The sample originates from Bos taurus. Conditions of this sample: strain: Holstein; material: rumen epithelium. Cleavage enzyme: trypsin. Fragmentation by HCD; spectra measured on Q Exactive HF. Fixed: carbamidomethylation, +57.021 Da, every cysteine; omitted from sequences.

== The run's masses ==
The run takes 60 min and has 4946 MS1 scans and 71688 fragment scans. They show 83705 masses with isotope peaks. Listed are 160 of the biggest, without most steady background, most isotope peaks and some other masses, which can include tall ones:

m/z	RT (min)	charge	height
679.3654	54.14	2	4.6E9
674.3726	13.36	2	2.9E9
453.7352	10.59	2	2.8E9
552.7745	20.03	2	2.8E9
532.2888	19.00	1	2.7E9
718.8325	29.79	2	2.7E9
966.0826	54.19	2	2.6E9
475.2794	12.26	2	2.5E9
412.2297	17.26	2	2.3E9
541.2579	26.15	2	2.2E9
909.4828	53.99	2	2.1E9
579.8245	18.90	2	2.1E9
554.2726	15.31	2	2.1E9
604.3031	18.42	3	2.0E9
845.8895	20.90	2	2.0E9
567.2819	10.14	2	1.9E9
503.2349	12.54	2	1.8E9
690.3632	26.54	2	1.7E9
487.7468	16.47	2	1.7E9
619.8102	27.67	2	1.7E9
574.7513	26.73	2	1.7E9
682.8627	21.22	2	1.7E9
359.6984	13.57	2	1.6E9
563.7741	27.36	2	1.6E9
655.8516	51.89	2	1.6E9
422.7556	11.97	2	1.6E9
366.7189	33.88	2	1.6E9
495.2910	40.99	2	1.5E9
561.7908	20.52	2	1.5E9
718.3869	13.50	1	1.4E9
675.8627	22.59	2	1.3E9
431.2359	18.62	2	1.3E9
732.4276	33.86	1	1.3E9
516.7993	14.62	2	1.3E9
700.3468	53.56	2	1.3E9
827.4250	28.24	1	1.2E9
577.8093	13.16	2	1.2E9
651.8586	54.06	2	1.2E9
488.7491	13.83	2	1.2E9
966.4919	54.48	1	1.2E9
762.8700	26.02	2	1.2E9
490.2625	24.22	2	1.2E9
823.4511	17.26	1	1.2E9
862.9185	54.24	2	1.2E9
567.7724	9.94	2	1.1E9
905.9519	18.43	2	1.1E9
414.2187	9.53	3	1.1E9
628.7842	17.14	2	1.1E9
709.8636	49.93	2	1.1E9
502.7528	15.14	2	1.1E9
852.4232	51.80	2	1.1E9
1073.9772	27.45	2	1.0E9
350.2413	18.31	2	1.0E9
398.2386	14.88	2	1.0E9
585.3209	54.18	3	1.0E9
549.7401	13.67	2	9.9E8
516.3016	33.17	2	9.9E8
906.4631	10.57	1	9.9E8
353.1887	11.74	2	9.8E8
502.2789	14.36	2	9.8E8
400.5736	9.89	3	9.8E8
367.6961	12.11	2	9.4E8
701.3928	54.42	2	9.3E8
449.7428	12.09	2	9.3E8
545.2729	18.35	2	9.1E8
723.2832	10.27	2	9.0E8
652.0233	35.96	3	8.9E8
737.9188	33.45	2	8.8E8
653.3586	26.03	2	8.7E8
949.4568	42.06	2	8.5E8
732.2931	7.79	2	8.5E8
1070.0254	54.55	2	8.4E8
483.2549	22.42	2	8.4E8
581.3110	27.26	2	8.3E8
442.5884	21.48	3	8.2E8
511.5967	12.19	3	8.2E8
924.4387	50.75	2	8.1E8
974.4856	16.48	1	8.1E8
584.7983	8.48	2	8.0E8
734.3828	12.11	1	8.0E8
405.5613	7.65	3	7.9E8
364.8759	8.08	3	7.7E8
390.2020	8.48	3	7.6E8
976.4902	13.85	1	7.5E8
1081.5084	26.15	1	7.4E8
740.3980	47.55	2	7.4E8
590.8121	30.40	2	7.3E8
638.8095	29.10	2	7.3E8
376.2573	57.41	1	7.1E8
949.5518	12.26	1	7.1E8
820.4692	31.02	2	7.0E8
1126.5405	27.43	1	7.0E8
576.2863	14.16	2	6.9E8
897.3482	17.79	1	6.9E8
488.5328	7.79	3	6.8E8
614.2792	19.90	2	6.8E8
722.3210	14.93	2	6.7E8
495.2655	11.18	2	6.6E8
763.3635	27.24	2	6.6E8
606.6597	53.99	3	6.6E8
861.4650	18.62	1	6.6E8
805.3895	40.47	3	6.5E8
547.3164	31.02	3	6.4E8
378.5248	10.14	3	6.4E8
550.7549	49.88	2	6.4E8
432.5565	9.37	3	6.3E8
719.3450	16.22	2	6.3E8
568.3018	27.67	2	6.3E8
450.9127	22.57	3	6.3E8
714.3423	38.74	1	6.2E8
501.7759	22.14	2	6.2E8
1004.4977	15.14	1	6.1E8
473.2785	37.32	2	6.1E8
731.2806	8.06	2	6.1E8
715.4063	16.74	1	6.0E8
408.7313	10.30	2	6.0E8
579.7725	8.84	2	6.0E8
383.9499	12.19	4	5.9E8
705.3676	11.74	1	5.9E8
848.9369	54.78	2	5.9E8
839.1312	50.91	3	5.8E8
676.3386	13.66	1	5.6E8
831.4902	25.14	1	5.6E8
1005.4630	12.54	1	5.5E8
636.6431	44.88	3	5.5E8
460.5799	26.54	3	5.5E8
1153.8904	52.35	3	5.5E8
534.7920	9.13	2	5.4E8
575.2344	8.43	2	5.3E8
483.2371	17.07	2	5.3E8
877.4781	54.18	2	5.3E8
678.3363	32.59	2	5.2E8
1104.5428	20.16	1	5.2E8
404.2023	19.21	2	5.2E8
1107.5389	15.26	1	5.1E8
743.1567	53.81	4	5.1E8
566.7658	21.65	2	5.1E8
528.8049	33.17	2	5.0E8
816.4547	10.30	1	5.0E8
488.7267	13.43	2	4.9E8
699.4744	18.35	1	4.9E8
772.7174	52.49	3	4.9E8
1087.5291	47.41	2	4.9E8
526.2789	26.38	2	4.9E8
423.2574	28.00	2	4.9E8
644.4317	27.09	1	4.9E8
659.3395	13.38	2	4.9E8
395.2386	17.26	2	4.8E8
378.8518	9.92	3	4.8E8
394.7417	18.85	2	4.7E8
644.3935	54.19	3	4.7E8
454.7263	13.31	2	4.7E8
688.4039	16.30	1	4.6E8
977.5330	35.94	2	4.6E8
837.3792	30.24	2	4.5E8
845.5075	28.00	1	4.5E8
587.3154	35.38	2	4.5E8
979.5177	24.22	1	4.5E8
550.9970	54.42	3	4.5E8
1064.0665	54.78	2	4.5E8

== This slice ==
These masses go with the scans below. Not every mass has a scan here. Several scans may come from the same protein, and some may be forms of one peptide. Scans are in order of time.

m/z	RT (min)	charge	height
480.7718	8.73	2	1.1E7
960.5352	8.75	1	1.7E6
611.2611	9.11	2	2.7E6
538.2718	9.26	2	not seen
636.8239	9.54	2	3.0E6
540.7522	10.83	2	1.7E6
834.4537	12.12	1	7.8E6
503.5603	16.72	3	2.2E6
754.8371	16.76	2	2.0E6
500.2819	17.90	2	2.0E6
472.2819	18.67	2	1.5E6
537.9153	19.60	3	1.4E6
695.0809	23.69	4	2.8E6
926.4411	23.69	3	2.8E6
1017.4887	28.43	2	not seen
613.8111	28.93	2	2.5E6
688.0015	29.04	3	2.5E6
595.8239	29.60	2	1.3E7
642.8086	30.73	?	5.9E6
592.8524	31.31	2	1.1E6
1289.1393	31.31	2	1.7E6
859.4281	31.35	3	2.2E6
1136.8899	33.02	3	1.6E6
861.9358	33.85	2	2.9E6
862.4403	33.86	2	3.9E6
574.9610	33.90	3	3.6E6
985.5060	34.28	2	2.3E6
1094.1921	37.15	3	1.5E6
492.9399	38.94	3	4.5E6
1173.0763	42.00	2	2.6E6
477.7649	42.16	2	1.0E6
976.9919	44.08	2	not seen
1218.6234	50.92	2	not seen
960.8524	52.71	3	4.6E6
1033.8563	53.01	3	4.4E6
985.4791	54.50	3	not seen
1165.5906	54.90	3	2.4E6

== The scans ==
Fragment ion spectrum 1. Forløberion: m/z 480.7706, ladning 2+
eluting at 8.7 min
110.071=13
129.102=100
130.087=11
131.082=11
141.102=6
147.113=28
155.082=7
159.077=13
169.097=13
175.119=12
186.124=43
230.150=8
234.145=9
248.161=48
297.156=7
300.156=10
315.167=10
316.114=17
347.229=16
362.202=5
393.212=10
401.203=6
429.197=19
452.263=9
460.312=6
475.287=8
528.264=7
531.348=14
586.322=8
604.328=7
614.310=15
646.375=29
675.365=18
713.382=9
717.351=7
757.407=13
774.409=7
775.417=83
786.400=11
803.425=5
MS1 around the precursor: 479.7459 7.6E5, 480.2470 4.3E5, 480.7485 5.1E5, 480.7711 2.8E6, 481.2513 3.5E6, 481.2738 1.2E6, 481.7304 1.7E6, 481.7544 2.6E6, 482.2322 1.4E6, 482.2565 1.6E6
Assignment: GKEDALVTK 99%
Source protein: FBL protein (FBL, A6QLX2)
Fragment ions:
y1 147.11
y2 248.16
y3 347.23
y4 460.31
y5 531.35
y6 646.38
y7 775.42
y8^2+ 452.26
b2 186.12
b3 315.17
b6 614.31
b7 713.38
y1-H2O 129.10
y1-NH3 130.09
y2-H2O 230.15
y7-H2O 757.41
b2-NH3 169.10
b3-H2O 297.16
a6 586.32
internal DAL 300.16
internal EDA 316.11
internal EDAL 429.20
Looks chimeric with: SAQAELQSK, 2+, precursor 481.25. Ions: b2 159.08, y2 234.15, y3 362.20, y4 475.29, y5 604.33, y6 675.37, y7 803.43

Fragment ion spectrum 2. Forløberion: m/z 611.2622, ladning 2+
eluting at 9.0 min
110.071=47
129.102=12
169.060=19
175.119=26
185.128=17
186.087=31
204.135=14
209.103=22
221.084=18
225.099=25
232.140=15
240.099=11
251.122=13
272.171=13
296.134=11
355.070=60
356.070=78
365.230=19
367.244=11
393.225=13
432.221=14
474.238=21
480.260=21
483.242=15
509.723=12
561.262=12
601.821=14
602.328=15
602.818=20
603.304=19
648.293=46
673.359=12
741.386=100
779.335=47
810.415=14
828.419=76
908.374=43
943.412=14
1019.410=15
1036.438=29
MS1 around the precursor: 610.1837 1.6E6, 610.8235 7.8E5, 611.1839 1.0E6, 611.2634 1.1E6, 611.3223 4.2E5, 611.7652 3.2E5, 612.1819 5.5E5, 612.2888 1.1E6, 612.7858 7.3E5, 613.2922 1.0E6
Assignment: GQQEMSEAEGR 99%
Source protein: Desmoglein 2 (DSG2, A0AAA9RYG1)
Fragment ions:
y1 175.12
y2 232.14
y4 432.22
y5 561.26
y6 648.29
y7 779.34
y8 908.37
y9 1036.44
b2 186.09
y9-NH3 1019.41
b2-NH3 169.06
b3-H2O 296.13
Looks chimeric with: LAAHSPEATAPR, 2+, precursor 610.82. Ions: b2 185.13, y2 272.17, b4 393.23, b5 480.26, y7 741.39, y8 828.42

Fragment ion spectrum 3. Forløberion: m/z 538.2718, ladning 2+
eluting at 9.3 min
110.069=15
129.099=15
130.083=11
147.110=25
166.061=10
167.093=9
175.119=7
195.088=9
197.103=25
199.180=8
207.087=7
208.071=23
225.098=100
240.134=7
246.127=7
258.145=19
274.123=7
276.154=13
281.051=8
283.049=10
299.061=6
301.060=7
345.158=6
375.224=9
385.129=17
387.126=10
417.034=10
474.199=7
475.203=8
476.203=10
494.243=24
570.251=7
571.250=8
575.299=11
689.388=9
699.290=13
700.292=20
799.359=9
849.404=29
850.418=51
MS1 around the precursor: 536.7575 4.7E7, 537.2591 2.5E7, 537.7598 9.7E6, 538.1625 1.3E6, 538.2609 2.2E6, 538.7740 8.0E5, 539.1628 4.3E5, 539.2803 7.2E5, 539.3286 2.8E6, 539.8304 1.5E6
Assignment: [Gln->pyro-Glu]-QGESLNFGIK 60%; else SHM[Oxidation]QSIIDK selected as M+1 5%
Another sequence also explains some of the peaks.
Source protein: ZC3H11A protein (ZC3H11A, A5PKI2), if the peptide is right
Fragment ions (top candidate):
y1 147.11
b4 385.13

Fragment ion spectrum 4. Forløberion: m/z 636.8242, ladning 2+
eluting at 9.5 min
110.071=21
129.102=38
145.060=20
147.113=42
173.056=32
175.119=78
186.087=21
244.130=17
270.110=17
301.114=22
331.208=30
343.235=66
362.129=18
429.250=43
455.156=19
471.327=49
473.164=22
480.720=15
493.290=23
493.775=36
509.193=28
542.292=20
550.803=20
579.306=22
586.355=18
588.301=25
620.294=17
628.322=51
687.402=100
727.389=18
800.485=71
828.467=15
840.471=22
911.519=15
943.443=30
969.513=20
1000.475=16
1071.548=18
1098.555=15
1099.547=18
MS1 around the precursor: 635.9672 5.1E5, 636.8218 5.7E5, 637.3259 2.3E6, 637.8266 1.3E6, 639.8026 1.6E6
Assignment: DGN[Deamidated]GQITDKPVK 95%
Source protein: Desmoglein 2 (DSG2, A0AAA9RYG1)
Fragment ions:
y1 147.11
y3 343.24
y4 471.33
y5 586.36
y6 687.40
y7 800.49
y9^2+ 493.29
y10^2+ 550.80
y11^2+ 579.31
b2 173.06
b5 473.16
y1-H2O 129.10
y8-NH3 911.52
y10-NH3^2+ 542.29
b5-H2O 455.16
a2 145.06
precursor-NH3^2+ 628.32
internal GQ 186.09
internal DK 244.13
internal N[Deamidated]GQ 301.11

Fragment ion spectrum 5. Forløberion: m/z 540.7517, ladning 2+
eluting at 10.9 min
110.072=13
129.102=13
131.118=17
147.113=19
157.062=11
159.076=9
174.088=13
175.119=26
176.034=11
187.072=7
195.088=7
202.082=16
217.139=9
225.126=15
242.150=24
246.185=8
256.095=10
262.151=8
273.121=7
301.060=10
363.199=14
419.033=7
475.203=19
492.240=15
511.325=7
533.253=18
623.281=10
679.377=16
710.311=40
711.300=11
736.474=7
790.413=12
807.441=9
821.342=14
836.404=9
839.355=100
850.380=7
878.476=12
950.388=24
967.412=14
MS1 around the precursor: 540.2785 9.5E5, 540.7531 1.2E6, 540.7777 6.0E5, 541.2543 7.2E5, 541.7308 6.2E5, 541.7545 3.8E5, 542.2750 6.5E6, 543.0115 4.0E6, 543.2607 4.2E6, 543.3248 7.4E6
Assignment: LQESMETSR 99%
Source protein: Double-strand-break repair protein rad21 homolog (RAD21, Q3SWX9)
Fragment ions:
y1 175.12
y2 262.15
y3 363.20
y4 492.24
y5 623.28
y6 710.31
y7 839.36
y8 967.41
b2 242.15
y7-H2O 821.34
y8-NH3 950.39
y8-H2O^2+ 475.20
b2-NH3 225.13

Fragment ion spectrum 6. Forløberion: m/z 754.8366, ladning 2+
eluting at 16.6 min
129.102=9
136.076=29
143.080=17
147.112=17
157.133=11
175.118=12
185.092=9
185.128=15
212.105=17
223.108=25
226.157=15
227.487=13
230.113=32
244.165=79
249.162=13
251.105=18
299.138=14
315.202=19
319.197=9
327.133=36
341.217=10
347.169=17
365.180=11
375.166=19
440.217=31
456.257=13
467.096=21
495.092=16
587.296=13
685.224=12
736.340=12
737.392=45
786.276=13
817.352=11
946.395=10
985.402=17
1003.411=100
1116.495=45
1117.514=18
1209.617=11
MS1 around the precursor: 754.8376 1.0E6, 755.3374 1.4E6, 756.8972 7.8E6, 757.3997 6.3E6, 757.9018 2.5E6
Assignment: AASYIGEDDMHTAK 99%
Source protein: Desmoglein 2 (DSG2, A0AAA9RYG1)
Fragment ions:
y1 147.11
y3 319.20
y4 456.26
y5 587.30
y7 817.35
y8 946.40
y9 1003.41
y10 1116.50
b2 143.08
b3 230.11
y1-H2O 129.10
y9-H2O 985.40
b3-H2O 212.11
b4-H2O 375.17
imm Y 136.08

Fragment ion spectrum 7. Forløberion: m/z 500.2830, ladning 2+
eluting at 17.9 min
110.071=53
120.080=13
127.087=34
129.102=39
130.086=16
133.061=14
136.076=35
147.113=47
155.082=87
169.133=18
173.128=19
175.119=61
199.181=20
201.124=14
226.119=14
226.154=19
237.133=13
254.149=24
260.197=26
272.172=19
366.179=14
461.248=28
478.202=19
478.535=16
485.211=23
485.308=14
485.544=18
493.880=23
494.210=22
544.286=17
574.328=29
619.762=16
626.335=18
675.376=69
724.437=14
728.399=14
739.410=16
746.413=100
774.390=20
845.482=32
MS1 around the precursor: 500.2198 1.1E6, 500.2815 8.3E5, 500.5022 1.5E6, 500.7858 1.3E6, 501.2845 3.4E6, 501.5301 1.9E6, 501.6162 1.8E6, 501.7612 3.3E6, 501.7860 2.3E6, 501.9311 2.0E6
Assignment: GPVATLTANR 99%
Source protein: Beta-hexosaminidase (HEXB, H7BWW2)
Fragment ions:
y1 175.12
y4 461.25
y5 574.33
y6 675.38
y7 746.41
y8 845.48
b2 155.08
b3 254.15
y7-H2O 728.40
a2 127.09
a3 226.15

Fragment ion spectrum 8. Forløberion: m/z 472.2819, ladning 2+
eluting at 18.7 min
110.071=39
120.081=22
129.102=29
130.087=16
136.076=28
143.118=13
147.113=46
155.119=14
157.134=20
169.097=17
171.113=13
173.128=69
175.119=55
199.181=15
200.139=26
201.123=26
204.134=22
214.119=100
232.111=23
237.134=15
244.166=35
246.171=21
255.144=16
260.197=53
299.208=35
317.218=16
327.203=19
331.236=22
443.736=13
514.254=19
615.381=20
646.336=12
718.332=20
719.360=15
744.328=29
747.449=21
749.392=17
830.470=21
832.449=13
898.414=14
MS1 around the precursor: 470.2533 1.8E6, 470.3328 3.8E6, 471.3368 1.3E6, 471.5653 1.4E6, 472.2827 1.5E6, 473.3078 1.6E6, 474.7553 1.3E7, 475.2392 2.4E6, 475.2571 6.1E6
Assignment: LSQGQILGK 99%
Source protein: Desmoglein 2 (DSG2, A0AAA9RYG1)
Fragment ions:
y1 147.11
y2 204.13
y3 317.22
y6 615.38
y8 830.47
b2 201.12
y1-H2O 129.10
y1-NH3 130.09
y3-H2O 299.21
a2 173.13

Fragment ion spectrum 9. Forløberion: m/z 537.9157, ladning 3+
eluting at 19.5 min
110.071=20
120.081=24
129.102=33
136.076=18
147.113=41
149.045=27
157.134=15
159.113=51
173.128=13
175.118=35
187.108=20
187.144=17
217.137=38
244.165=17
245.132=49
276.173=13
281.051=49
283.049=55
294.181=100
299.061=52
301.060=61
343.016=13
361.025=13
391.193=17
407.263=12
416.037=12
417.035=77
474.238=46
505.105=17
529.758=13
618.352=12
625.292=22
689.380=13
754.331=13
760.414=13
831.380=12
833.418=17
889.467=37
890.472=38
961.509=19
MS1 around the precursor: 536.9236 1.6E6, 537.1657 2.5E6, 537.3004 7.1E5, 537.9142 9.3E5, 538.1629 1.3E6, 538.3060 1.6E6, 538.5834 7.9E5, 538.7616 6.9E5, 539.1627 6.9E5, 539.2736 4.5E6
Assignment: SSTIQFHTSESMEK 60%
Source protein: Desmoglein 2 (DSG2, A0AAA9RYG1), if the peptide is right
Fragment ions:
y1 147.11
y1-H2O 129.10
y13-NH3^2+ 754.33
imm H 110.07
imm F 120.08

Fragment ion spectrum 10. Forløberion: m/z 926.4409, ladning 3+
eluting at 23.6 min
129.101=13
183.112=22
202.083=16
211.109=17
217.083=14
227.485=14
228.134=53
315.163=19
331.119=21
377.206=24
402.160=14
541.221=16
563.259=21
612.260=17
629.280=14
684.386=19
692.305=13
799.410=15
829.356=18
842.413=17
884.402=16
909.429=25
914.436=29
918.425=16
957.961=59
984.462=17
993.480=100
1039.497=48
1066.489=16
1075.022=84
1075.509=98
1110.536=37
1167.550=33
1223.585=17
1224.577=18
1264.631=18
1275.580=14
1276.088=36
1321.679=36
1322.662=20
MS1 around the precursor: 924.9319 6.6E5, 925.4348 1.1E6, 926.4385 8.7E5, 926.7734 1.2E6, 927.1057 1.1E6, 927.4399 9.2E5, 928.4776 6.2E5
Assignment: LNSENAYASGSSFQGPKPLHEADTEK 99%
Source protein: Desmoglein 2 (DSG2, A0AAA9RYG1)
Fragment ions:
y3 377.21
y5 563.26
y6 692.31
y7 829.36
y9 1039.50
y11 1264.63
y12 1321.68
y15^2+ 842.41
y17^2+ 914.44
y18^2+ 957.96
y19^2+ 993.48
y20^2+ 1075.02
y21^2+ 1110.54
y22^2+ 1167.55
y24^2+ 1275.58
b2 228.13
b3 315.16
b6 629.28
b18^2+ 918.43
y1-H2O 129.10
y19-H2O^2+ 984.46
y20-NH3^2+ 1066.49
y23-NH3^2+ 1223.59
b2-NH3 211.11
b5-NH3 541.22
b6-NH3 612.26
b18-H2O^2+ 909.43
internal NS 202.08
internal SENA 402.16
y24^2+ 13C 1276.09

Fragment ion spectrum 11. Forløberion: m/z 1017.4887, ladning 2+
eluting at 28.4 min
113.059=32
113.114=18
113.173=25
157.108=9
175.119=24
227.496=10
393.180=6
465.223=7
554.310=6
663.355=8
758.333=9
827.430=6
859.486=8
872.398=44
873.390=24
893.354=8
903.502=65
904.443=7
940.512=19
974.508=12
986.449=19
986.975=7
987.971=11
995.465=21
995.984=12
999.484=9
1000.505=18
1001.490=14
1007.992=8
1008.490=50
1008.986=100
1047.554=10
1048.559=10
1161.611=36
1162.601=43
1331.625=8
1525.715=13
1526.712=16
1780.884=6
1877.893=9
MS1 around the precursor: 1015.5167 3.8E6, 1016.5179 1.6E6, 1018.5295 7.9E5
Assignment: RPTEICDNPQ[Deamidated]FITGGATR 50%
Source protein: Calpain-2 catalytic subunit (CAPN2, Q27971), if the peptide is right
Fragment ions:
y1 175.12
y10 1048.56
y11 1162.60
y17 1877.89
b7 872.40
b8 986.45
precursor-H2O^2+ 1008.49
precursor-NH3^2+ 1008.99

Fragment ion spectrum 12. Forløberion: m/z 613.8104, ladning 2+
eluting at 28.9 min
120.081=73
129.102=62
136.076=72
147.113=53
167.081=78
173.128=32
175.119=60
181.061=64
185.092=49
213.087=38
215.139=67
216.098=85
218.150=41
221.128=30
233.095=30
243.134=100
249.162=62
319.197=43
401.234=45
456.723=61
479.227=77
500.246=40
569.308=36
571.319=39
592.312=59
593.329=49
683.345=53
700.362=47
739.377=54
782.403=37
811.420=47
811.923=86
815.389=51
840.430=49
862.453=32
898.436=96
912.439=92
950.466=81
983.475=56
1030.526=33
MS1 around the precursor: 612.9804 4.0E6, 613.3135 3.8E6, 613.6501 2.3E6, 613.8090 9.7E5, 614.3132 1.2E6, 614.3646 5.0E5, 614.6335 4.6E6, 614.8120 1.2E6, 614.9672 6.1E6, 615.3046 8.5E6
Assignment: LEAPDADELPR selected as M+1 85%
Source protein: Aconitate hydratase, mitochondrial (ACO2, P20004)
Fragment ions:
y1 175.12
y6 700.36
y7 815.39
y8 912.44
y8^2+ 456.72
y9 983.48
b2 243.13
a2 215.14

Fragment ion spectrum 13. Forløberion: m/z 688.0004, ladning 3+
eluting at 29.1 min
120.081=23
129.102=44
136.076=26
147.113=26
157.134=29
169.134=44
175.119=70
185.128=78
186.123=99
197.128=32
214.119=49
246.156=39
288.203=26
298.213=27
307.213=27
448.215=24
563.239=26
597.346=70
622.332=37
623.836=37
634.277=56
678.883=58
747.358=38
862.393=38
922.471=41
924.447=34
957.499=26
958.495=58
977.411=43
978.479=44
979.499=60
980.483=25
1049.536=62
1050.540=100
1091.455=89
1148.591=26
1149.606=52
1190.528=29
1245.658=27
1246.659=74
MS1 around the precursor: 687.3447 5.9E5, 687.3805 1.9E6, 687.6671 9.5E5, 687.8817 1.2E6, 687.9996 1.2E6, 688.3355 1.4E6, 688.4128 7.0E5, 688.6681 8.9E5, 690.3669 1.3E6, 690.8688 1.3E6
Assignment: RGIAAQPLFTGYCEHEGR 60%
Source protein: Beta-hexosaminidase (HEXB, H7BWW2), if the peptide is right
Fragment ions:
y1 175.12
b6 597.35
imm F 120.08
imm Y 136.08

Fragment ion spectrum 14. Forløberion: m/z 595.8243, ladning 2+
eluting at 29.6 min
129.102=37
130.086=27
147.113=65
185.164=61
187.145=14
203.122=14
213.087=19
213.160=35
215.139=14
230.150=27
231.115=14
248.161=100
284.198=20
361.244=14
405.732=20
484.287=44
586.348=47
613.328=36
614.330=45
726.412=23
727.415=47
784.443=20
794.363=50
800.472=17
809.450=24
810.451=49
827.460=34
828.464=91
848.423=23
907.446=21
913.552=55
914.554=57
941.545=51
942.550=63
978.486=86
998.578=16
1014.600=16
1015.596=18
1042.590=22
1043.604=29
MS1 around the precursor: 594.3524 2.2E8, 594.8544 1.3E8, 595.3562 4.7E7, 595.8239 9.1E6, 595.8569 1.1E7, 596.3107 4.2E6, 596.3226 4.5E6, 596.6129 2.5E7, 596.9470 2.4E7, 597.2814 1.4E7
Assignment: IVAITEEYPR 90%
Source protein: Desmoglein 2 (DSG2, A0AAA9RYG1)
Fragment ions:
y6 794.36
y7 907.45
y8 978.49
b2 213.16
b3 284.20
a2 185.16
Looks chimeric with: RVLDELTLTK, 2+, precursor 594.35. Ions: y1 147.11, y2 248.16, y3 361.24, b4 484.29, b5 613.33, b6 726.41, b7 827.46

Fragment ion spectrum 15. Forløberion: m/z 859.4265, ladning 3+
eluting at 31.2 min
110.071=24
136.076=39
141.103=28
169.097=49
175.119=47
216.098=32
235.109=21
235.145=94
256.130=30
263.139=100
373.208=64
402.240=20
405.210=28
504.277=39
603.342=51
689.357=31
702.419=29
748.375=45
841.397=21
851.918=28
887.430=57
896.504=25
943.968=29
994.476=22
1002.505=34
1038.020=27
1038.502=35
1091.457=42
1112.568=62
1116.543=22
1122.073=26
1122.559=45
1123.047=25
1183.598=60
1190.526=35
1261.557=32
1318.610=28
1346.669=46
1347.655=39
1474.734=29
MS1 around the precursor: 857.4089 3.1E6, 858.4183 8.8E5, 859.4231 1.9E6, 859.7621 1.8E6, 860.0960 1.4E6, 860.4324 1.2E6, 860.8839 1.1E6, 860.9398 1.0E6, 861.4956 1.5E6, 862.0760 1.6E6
Assignment: VYAPASTLGNQQYASEGHVVVTER 99%
Source protein: Desmoglein 2 (DSG2, A0AAA9RYG1)
Fragment ions:
y1 175.12
y3 405.21
y4 504.28
y5 603.34
y6 702.42
y8 896.50
y10 1112.57
y11 1183.60
y12 1346.67
y13 1474.73
y16^2+ 887.43
y17^2+ 943.97
y18^2+ 994.48
y19^2+ 1038.02
y21^2+ 1122.07
y21^3+ 748.38
b2 263.14
a2 235.15
internal AP-CO 141.10
internal AP 169.10
internal YA 235.11
internal PAS 256.13
internal ASTL 373.21
imm H 110.07
imm Y 136.08

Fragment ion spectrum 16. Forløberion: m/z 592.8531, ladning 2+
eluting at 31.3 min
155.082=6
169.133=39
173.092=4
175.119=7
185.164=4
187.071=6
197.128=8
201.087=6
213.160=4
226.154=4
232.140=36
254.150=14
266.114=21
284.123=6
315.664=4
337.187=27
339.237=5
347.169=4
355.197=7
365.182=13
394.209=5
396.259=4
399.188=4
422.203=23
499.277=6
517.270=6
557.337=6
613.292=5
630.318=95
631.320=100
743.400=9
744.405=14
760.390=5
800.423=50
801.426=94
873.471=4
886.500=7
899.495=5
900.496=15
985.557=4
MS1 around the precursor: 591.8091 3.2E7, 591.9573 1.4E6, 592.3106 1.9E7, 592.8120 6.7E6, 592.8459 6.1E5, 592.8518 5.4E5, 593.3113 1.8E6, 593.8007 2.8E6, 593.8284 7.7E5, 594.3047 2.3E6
Assignment: LVVISVSPQSR 90%
Source protein: Cytosolic iron-sulfur assembly component 3 (CIAO3, A4FV58)
Fragment ions:
y1 175.12
y6^2+ 337.19
y7 760.39
y8 873.47
b2 213.16
a2 185.16

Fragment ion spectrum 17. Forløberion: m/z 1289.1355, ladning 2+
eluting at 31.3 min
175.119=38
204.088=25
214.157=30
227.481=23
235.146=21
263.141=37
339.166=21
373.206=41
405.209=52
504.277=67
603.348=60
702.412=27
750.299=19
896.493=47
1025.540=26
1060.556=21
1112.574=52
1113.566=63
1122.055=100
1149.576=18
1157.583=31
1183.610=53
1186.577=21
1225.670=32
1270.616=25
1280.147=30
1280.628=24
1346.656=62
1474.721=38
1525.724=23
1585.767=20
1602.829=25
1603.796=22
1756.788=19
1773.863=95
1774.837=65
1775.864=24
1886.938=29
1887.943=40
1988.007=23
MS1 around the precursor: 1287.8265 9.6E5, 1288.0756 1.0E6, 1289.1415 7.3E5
Assignment: VYAPASTLGNQQYASEGHVVVTER selected as M+1 90%
Source protein: Desmoglein 2 (DSG2, A0AAA9RYG1)
Fragment ions:
y1 175.12
y3 405.21
y4 504.28
y5 603.35
y6 702.41
y8 896.49
y9 1025.54
y10 1112.57
y11 1183.61
y12 1346.66
y13 1474.72
y16 1773.86
y17 1886.94
y18 1988.01
y21^2+ 1122.06
y22^2+ 1157.58
b2 263.14
y14-NH3 1585.77
a2 235.15
precursor-NH3^2+ 1280.15
internal ASTL 373.21
y17 13C 1887.94

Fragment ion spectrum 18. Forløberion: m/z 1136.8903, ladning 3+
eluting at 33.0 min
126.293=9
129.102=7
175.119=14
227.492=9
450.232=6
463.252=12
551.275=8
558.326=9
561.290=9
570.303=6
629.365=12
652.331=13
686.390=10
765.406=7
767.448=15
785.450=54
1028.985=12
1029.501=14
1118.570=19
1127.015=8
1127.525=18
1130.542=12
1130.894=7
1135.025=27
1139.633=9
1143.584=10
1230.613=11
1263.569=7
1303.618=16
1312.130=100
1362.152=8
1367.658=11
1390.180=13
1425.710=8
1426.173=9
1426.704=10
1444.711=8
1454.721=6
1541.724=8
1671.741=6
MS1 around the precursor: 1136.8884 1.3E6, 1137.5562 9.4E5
Assignment: KTVASAAGVPGSLPDSGLEESSHSNYTITTSSTR selected as M+1 99%
Source protein: Desmoglein 2 (DSG2, A0AAA9RYG1)
Fragment ions:
y1 175.12
y4 450.23
y5 551.28
y6 652.33
y7 765.41
y9 1029.50
y10 1143.58
y11 1230.61
y12 1367.66
y14 1541.72
y19^2+ 1028.99
y21^2+ 1135.03
y24^2+ 1263.57
y25^2+ 1312.13
y27^2+ 1390.18
b6 558.33
b7 629.37
b8 686.39
b9 785.45
b13 1139.63
y25-NH3^2+ 1303.62
b9-H2O 767.45
precursor-H2O^3+ 1130.54
precursor-NH3^3+ 1130.89

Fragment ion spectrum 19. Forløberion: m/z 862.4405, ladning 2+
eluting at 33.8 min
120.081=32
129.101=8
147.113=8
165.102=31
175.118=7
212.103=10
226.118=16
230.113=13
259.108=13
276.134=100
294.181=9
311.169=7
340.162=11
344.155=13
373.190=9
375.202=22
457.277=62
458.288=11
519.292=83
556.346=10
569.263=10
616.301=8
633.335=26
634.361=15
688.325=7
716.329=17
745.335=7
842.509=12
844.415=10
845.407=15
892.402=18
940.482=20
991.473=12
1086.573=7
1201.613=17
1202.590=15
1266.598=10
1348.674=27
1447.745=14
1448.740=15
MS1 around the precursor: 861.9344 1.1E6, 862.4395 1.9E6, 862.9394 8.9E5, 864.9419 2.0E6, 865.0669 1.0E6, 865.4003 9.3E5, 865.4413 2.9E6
Assignment: FQVFDEDTGKVPNVK selected as M+1 99%
Source protein: Desmoglein 2 (DSG2, A0AAA9RYG1)
Fragment ions:
y1 147.11
y4 457.28
y5 556.35
y8 842.51
y10 1086.57
y11 1201.61
y12 1348.67
y13 1447.75
b2 276.13
b3 375.20
b11 1266.60
y1-H2O 129.10
b2-NH3 259.11
internal PN 212.10
internal VPN 311.17
imm F 120.08
y13 13C 1448.74

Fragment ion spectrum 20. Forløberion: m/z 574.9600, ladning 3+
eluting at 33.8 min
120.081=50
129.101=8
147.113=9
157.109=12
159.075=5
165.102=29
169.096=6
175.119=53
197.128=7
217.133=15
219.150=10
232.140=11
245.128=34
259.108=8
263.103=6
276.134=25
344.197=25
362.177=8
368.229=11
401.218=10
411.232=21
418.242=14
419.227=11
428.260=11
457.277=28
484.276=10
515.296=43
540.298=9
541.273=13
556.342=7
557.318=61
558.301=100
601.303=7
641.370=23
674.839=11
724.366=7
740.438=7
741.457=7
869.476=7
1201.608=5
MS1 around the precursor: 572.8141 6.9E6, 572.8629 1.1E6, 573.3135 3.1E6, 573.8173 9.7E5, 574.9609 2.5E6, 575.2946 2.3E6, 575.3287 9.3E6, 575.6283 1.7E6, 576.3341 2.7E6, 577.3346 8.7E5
Assignment: FQVFDEDTGKVPNVK 99%
Source protein: Desmoglein 2 (DSG2, A0AAA9RYG1)
Fragment ions:
y1 147.11
y4 457.28
y5 556.34
y7 741.46
y11 1201.61
y11^2+ 601.30
y12^2+ 674.84
y13^2+ 724.37
b2 276.13
y1-H2O 129.10
b2-NH3 259.11
imm F 120.08

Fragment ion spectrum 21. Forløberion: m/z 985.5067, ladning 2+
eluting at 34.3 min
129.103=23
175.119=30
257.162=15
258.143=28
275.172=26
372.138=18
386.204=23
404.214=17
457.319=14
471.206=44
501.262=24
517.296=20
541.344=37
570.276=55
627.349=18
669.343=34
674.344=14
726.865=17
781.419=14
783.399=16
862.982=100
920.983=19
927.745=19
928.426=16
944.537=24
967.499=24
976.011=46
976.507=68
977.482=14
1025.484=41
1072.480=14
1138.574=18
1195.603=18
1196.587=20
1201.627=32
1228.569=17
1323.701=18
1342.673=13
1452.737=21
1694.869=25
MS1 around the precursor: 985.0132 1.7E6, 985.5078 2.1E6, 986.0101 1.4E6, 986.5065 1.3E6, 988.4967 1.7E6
Assignment: QYYSVKPLNFAGTPEQK 90%
Source protein: Beta-hexosaminidase (HEXB, H7BWW2)
Fragment ions:
y2 275.17
y3 404.21
y4 501.26
y11 1201.63
y1-H2O 129.10
y2-H2O 257.16
y2-NH3 258.14
y3-H2O 386.20
b13-NH3 1452.74
b13-NH3^2+ 726.87
precursor-H2O^2+ 976.51

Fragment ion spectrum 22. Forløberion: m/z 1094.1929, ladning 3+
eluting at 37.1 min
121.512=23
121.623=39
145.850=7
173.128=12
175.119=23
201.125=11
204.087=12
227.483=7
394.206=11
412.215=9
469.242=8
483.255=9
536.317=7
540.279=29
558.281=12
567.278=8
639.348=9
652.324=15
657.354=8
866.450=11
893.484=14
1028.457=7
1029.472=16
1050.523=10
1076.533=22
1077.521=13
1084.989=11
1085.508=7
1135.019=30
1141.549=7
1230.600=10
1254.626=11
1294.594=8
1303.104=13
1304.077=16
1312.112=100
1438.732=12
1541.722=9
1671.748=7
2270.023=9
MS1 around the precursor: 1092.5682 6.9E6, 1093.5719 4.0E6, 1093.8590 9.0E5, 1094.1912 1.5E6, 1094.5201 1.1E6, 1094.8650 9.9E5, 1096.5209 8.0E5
Assignment: TVASAAGVPGSLPDSGLEESSHSNYTITTSSTR selected as M+1 90%
Source protein: Desmoglein 2 (DSG2, A0AAA9RYG1)
Fragment ions:
y1 175.12
y6 652.32
y8 866.45
y11 1230.60
y14 1541.72
y21^2+ 1135.02
y25^2+ 1312.11
b2 201.13
b7 558.28
b8 657.35
y25-H2O^2+ 1303.10
b5-H2O 412.22
b6-H2O 483.26
b7-H2O 540.28
b8-H2O 639.35
a2 173.13
internal PGSLPD 567.28

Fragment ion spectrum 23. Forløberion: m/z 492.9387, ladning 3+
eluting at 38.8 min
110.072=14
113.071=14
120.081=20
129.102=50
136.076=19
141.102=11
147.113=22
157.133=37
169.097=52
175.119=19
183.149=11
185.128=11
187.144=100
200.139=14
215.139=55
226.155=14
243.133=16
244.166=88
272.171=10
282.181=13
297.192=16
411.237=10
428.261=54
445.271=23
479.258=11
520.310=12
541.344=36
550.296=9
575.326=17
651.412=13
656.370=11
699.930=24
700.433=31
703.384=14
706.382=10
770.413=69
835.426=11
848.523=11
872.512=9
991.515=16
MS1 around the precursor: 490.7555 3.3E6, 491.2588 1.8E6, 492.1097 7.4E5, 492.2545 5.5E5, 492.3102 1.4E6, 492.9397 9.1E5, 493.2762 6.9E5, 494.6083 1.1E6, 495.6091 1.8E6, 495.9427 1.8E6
Assignment: no confident match

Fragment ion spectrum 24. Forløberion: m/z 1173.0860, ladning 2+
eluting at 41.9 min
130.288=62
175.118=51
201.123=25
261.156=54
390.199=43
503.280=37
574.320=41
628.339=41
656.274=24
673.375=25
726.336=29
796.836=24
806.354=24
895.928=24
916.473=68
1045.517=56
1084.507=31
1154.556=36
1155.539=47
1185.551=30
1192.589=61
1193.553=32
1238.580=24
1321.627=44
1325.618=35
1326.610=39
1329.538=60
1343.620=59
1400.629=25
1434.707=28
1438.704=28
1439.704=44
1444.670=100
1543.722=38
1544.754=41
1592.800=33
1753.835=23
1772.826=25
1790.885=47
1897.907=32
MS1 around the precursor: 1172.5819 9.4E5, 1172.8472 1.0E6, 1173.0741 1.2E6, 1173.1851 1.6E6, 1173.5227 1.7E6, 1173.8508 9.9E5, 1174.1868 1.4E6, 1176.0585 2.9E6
Assignment: SLVSGGATQVTGTTGAMVTSDTFR selected as M+1 90%
Source protein: Desmoglein 2 (DSG2, A0AAA9RYG1)
Fragment ions:
y1 175.12
y6 726.34
y10 1084.51
y11 1185.55
y13 1343.62
y14 1444.67
y15 1543.72
y17 1772.83
b2 201.12
y13-H2O 1325.62
y13-NH3 1326.61

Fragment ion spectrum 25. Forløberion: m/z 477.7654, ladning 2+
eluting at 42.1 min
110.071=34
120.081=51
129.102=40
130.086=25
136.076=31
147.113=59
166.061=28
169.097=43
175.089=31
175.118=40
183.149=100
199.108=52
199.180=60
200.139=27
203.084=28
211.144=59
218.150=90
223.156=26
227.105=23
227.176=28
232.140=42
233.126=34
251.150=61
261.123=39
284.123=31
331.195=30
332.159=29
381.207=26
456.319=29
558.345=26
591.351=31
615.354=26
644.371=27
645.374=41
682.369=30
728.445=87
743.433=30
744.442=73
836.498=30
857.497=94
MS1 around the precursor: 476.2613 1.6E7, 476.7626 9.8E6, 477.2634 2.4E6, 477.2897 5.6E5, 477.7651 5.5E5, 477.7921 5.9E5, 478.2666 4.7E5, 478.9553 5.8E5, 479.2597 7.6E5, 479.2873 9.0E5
Assignment: PEGLALQAR 25%; else EPGLALQAR 25%
These differ by one swap of neighbours.
Fragment ions (top candidate):
y1 175.12
y5 558.35
y7 728.45
y8 857.50
b2 227.11
b3 284.12
a2 199.11

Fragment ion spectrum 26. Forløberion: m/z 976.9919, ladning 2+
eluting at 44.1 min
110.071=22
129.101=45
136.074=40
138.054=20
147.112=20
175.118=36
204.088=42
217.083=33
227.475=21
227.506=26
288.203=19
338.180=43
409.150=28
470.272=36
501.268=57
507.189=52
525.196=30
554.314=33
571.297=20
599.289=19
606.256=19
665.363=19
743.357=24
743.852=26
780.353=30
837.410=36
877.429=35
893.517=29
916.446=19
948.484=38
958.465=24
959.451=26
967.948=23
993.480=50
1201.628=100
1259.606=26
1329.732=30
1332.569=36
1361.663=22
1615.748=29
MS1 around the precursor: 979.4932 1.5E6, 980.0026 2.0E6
Assignment: [Gln->pyro-Glu]-QYYSVKPLNFAGTPEQK 90%
Source protein: Beta-hexosaminidase (HEXB, H7BWW2)
Fragment ions:
y1 147.11
y4 501.27
y8 877.43
y11 1201.63
y12 1329.73
y12^2+ 665.36
b4 525.20
y1-H2O 129.10
b4-H2O 507.19
b5-H2O 606.26
imm Y 136.07

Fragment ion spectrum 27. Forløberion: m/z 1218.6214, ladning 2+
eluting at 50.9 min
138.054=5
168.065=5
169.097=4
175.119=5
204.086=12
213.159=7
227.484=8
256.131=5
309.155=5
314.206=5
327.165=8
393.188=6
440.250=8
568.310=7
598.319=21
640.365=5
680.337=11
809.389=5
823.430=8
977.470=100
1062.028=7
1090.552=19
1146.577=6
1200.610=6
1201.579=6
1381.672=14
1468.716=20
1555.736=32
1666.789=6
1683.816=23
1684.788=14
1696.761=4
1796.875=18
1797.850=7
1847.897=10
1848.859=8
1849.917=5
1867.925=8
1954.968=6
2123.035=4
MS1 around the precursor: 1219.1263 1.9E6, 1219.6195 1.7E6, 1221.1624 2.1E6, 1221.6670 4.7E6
Assignment: VLTPASALQSSYQIPAETSVMSR 99%
Source protein: Desmoglein 2 (DSG2, A0AAA9RYG1)
Fragment ions:
y1 175.12
y3 393.19
y6 680.34
y7 809.39
y9 977.47
y10 1090.55
y12 1381.67
y13 1468.72
y14 1555.74
y15 1683.82
y16 1796.88
y17 1867.93
y18 1954.97
y20 2123.04
y20^2+ 1062.03
b2 213.16
b3 314.21
b7 640.37
y11-NH3 1201.58
y15-NH3 1666.79
y17-H2O 1849.92
b12-H2O 1200.61
internal PA 169.10
internal PAS 256.13
internal PASA 327.17
internal PASAL 440.25
internal PASALQ 568.31

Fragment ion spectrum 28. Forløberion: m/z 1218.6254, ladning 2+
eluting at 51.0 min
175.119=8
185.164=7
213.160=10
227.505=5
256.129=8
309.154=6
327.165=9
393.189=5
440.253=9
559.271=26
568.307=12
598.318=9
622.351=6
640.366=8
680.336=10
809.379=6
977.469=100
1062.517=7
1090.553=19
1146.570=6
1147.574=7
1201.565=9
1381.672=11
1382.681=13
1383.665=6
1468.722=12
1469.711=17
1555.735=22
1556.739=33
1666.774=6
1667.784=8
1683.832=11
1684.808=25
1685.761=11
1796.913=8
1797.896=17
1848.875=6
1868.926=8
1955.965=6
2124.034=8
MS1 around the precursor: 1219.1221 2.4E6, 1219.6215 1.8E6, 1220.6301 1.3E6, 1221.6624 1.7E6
The same precursor as scan 27 and at about the same time. Shared peaks include that scan's y3, y6, y7, y9, y10, y12, y13 and y14.
Assignment: VLTPASALQSSYQIPAETSVMSR 99%
Source protein: Desmoglein 2 (DSG2, A0AAA9RYG1)
Fragment ions:
y1 175.12
y3 393.19
y6 680.34
y7 809.38
y9 977.47
y10 1090.55
y12 1381.67
y13 1468.72
y14 1555.74
b2 213.16
b7 640.37
y11-NH3 1201.57
y15-NH3 1666.77
b7-H2O 622.35
a2 185.16
internal PAS 256.13
internal PASA 327.17
internal PASAL 440.25
internal PASALQ 568.31
y12 13C 1382.68
y14 13C 1556.74
y15-NH3 13C 1667.78

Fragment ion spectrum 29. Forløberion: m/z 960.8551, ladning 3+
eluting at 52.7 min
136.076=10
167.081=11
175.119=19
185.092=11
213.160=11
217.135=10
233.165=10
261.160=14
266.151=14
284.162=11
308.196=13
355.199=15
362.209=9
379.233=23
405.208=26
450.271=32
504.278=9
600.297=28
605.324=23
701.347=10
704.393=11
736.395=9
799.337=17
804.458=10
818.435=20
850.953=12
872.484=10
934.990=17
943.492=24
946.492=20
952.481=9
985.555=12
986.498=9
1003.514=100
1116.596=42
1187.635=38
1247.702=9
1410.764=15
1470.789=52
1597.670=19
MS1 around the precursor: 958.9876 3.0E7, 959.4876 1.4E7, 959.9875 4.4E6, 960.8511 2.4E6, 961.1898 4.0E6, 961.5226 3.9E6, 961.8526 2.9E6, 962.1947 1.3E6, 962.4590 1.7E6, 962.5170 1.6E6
Assignment: FLTPSSSLQPPLAAPSVALGQNVTVTER 90%
Source protein: Desmoglein 2 (DSG2, A0AAA9RYG1)
Fragment ions:
y1 175.12
y3 405.21
y4 504.28
y5 605.32
y6 704.39
y7 818.44
y8 946.49
y9 1003.51
y10 1116.60
y11 1187.64
y14 1470.79
b2 261.16
b3 362.21
b14 1410.76
y9-NH3 986.50
b9-H2O 943.49
a2 233.17
internal PS-H2O 167.08
internal PS 185.09
internal PSV-H2O 266.15
internal PSV 284.16
internal PPL 308.20
internal APSV 355.20
internal PPLA 379.23
internal PPLAA 450.27
internal PSSSLQ 600.30

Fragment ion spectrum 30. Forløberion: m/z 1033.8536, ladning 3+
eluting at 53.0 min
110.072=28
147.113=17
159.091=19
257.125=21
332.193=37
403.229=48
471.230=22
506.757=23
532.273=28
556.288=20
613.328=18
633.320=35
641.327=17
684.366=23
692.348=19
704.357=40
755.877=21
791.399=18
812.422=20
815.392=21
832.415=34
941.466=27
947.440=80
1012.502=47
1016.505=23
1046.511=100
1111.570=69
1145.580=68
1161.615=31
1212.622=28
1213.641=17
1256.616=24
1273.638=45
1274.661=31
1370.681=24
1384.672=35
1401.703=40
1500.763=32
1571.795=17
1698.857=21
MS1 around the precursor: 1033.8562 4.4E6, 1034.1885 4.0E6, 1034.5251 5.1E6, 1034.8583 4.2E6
Assignment: KQVEGAAQEAVTSAGTAVQQVVDQATEAGQK 99%
Source protein: Adiposis regulatory factor (ADIRF, Q2NKR5)
Fragment ions:
y1 147.11
y3 332.19
y4 403.23
y5 532.27
y6 633.32
y7 704.36
y8 832.42
y9 947.44
y10 1046.51
y11 1145.58
y12 1273.64
y13 1401.70
y14 1500.76
y15 1571.80
b6 613.33
b7 684.37
b8 812.42
b9 941.47
b10 1012.50
b10^2+ 506.76
b11 1111.57
b11^2+ 556.29
b12 1212.62
b14 1370.68
b18 1698.86
b28^2+ 1384.67
y8-NH3 815.39
y12-NH3 1256.62
y13-H2O^2+ 692.35
b13-H2O^2+ 641.33
b16-H2O^2+ 755.88
b17-H2O^2+ 791.40
internal QQ 257.13

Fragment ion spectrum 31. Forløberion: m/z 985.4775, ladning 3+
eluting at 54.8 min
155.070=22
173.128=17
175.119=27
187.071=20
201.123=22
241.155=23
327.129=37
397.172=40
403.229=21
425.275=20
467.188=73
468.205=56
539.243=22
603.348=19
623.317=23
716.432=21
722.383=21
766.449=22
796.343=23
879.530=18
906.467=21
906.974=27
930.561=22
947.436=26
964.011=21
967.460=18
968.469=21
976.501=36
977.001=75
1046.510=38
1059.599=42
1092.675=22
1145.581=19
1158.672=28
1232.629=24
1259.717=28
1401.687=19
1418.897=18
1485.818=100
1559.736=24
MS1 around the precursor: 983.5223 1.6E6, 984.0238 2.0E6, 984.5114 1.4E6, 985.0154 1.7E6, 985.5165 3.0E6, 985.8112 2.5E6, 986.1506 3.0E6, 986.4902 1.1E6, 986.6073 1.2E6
Compared with scan 30, this peptide measures about 145.13 Da lighter. Shared peaks include scan 30's y4, y9, y10, y11 and y13. Moved by the same mass: that scan's b6 to 468.21 (b5 here), b7 to 539.24 (b6 here), b9 to 796.34 (b8 here).
Assignment: [Gln->pyro-Glu]-QVEGAAQEAVTSAGTAVQQVVDQATEAGQK 90%
Source protein: Adiposis regulatory factor (ADIRF, Q2NKR5)
Fragment ions:
y4 403.23
y9 947.44
y10 1046.51
y11 1145.58
y13 1401.69
b4 397.17
b5 468.21
b6 539.24
b8 796.34

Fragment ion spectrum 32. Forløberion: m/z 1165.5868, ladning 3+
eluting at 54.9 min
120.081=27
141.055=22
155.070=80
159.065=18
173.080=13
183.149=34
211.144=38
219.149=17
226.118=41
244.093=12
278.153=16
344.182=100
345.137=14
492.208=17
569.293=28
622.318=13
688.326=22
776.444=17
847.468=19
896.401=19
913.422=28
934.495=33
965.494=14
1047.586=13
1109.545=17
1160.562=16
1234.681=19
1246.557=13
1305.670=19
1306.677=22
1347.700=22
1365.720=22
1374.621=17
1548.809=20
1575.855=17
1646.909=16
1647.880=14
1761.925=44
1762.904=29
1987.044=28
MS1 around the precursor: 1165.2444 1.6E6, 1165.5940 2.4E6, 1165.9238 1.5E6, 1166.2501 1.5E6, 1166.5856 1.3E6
Assignment: VLDINDNEPVFTQDVFVGSVEELSAANTLVMK selected as M+1 90%
Source protein: Desmoglein 2 (DSG2, A0AAA9RYG1)
Fragment ions:
y2 278.15
y7 776.44
y8 847.47
y9 934.50
y10 1047.59
y12 1305.67
y15 1548.81
y16 1647.88
b8 913.42
b10 1109.55
b8-NH3 896.40
internal TQD 345.14
internal FTQD 492.21
internal PVFTQD 688.33
imm F 120.08
y12 13C 1306.68

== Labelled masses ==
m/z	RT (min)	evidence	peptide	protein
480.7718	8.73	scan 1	GKEDALVTK	FBL
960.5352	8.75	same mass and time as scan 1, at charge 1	GKEDALVTK	FBL
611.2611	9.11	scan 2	GQQEMSEAEGR	DSG2
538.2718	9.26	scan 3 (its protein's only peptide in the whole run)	[Gln->pyro-Glu]-QGESLNFGIK (uncertain)	ZC3H11A, if the peptide is right (rests on one peptide)
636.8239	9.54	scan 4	DGN[Deamidated]GQITDKPVK	DSG2
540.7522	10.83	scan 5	LQESMETSR	RAD21
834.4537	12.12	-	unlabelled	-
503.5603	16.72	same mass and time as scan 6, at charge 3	AASYIGEDDMHTAK	DSG2
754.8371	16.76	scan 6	AASYIGEDDMHTAK	DSG2
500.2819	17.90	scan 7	GPVATLTANR	HEXB
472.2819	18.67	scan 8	LSQGQILGK	DSG2
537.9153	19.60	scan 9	SSTIQFHTSESMEK (uncertain)	DSG2, if the peptide is right
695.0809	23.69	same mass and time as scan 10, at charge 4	LNSENAYASGSSFQGPKPLHEADTEK	DSG2
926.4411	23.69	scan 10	LNSENAYASGSSFQGPKPLHEADTEK	DSG2
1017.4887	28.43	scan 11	RPTEICDNPQ[Deamidated]FITGGATR (uncertain)	CAPN2, if the peptide is right
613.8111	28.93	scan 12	LEAPDADELPR selected as M+1	ACO2
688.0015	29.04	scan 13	RGIAAQPLFTGYCEHEGR (uncertain)	HEXB, if the peptide is right
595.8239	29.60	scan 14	IVAITEEYPR	DSG2
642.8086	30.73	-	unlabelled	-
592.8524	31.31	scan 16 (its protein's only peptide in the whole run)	LVVISVSPQSR	CIAO3 (rests on one peptide)
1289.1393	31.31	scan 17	VYAPASTLGNQQYASEGHVVVTER selected as M+1	DSG2
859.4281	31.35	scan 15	VYAPASTLGNQQYASEGHVVVTER	DSG2
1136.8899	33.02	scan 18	KTVASAAGVPGSLPDSGLEESSHSNYTITTSSTR selected as M+1	DSG2
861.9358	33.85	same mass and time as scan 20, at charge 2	FQVFDEDTGKVPNVK	DSG2
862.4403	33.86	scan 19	FQVFDEDTGKVPNVK selected as M+1	DSG2
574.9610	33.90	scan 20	FQVFDEDTGKVPNVK	DSG2
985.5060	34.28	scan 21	QYYSVKPLNFAGTPEQK	HEXB
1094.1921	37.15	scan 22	TVASAAGVPGSLPDSGLEESSHSNYTITTSSTR selected as M+1	DSG2
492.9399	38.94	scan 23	unlabelled	-
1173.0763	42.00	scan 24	SLVSGGATQVTGTTGAMVTSDTFR selected as M+1	DSG2
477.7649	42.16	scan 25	PEGLALQAR (only a guess)	-
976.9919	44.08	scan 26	[Gln->pyro-Glu]-QYYSVKPLNFAGTPEQK	HEXB
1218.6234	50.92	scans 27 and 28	VLTPASALQSSYQIPAETSVMSR	DSG2
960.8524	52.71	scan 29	FLTPSSSLQPPLAAPSVALGQNVTVTER	DSG2
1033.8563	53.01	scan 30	KQVEGAAQEAVTSAGTAVQQVVDQATEAGQK	ADIRF
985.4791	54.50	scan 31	[Gln->pyro-Glu]-QVEGAAQEAVTSAGTAVQQVVDQATEAGQK	ADIRF
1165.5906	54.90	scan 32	VLDINDNEPVFTQDVFVGSVEELSAANTLVMK selected as M+1	DSG2

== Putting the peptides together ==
- Scans 2, 4, 6, 8, 10, 14, 15, 17, 18, 19, 20, 22, 24, 27, 28, 29 and 32: 14 peptides of Desmoglein 2 (DSG2, A0AAA9RYG1). These scans cover residues 230-261, 324-335, 485-508, 550-559, 857-867, 873-896, 930-943, 1026-1051, 1118-1141 and 1173-1257 of its 1269 residues. Scan 9 may belong here too.
- Scans 7, 21 and 26: 2 peptides of Beta-hexosaminidase (HEXB, H7BWW2). These scans cover residues 135-144 and 442-458 of its 537 residues. Scan 13 may belong here too.
- Scans 30 and 31: 2 peptides of Adiposis regulatory factor (ADIRF, Q2NKR5). These scans cover residues 11-41 of its 76 residues.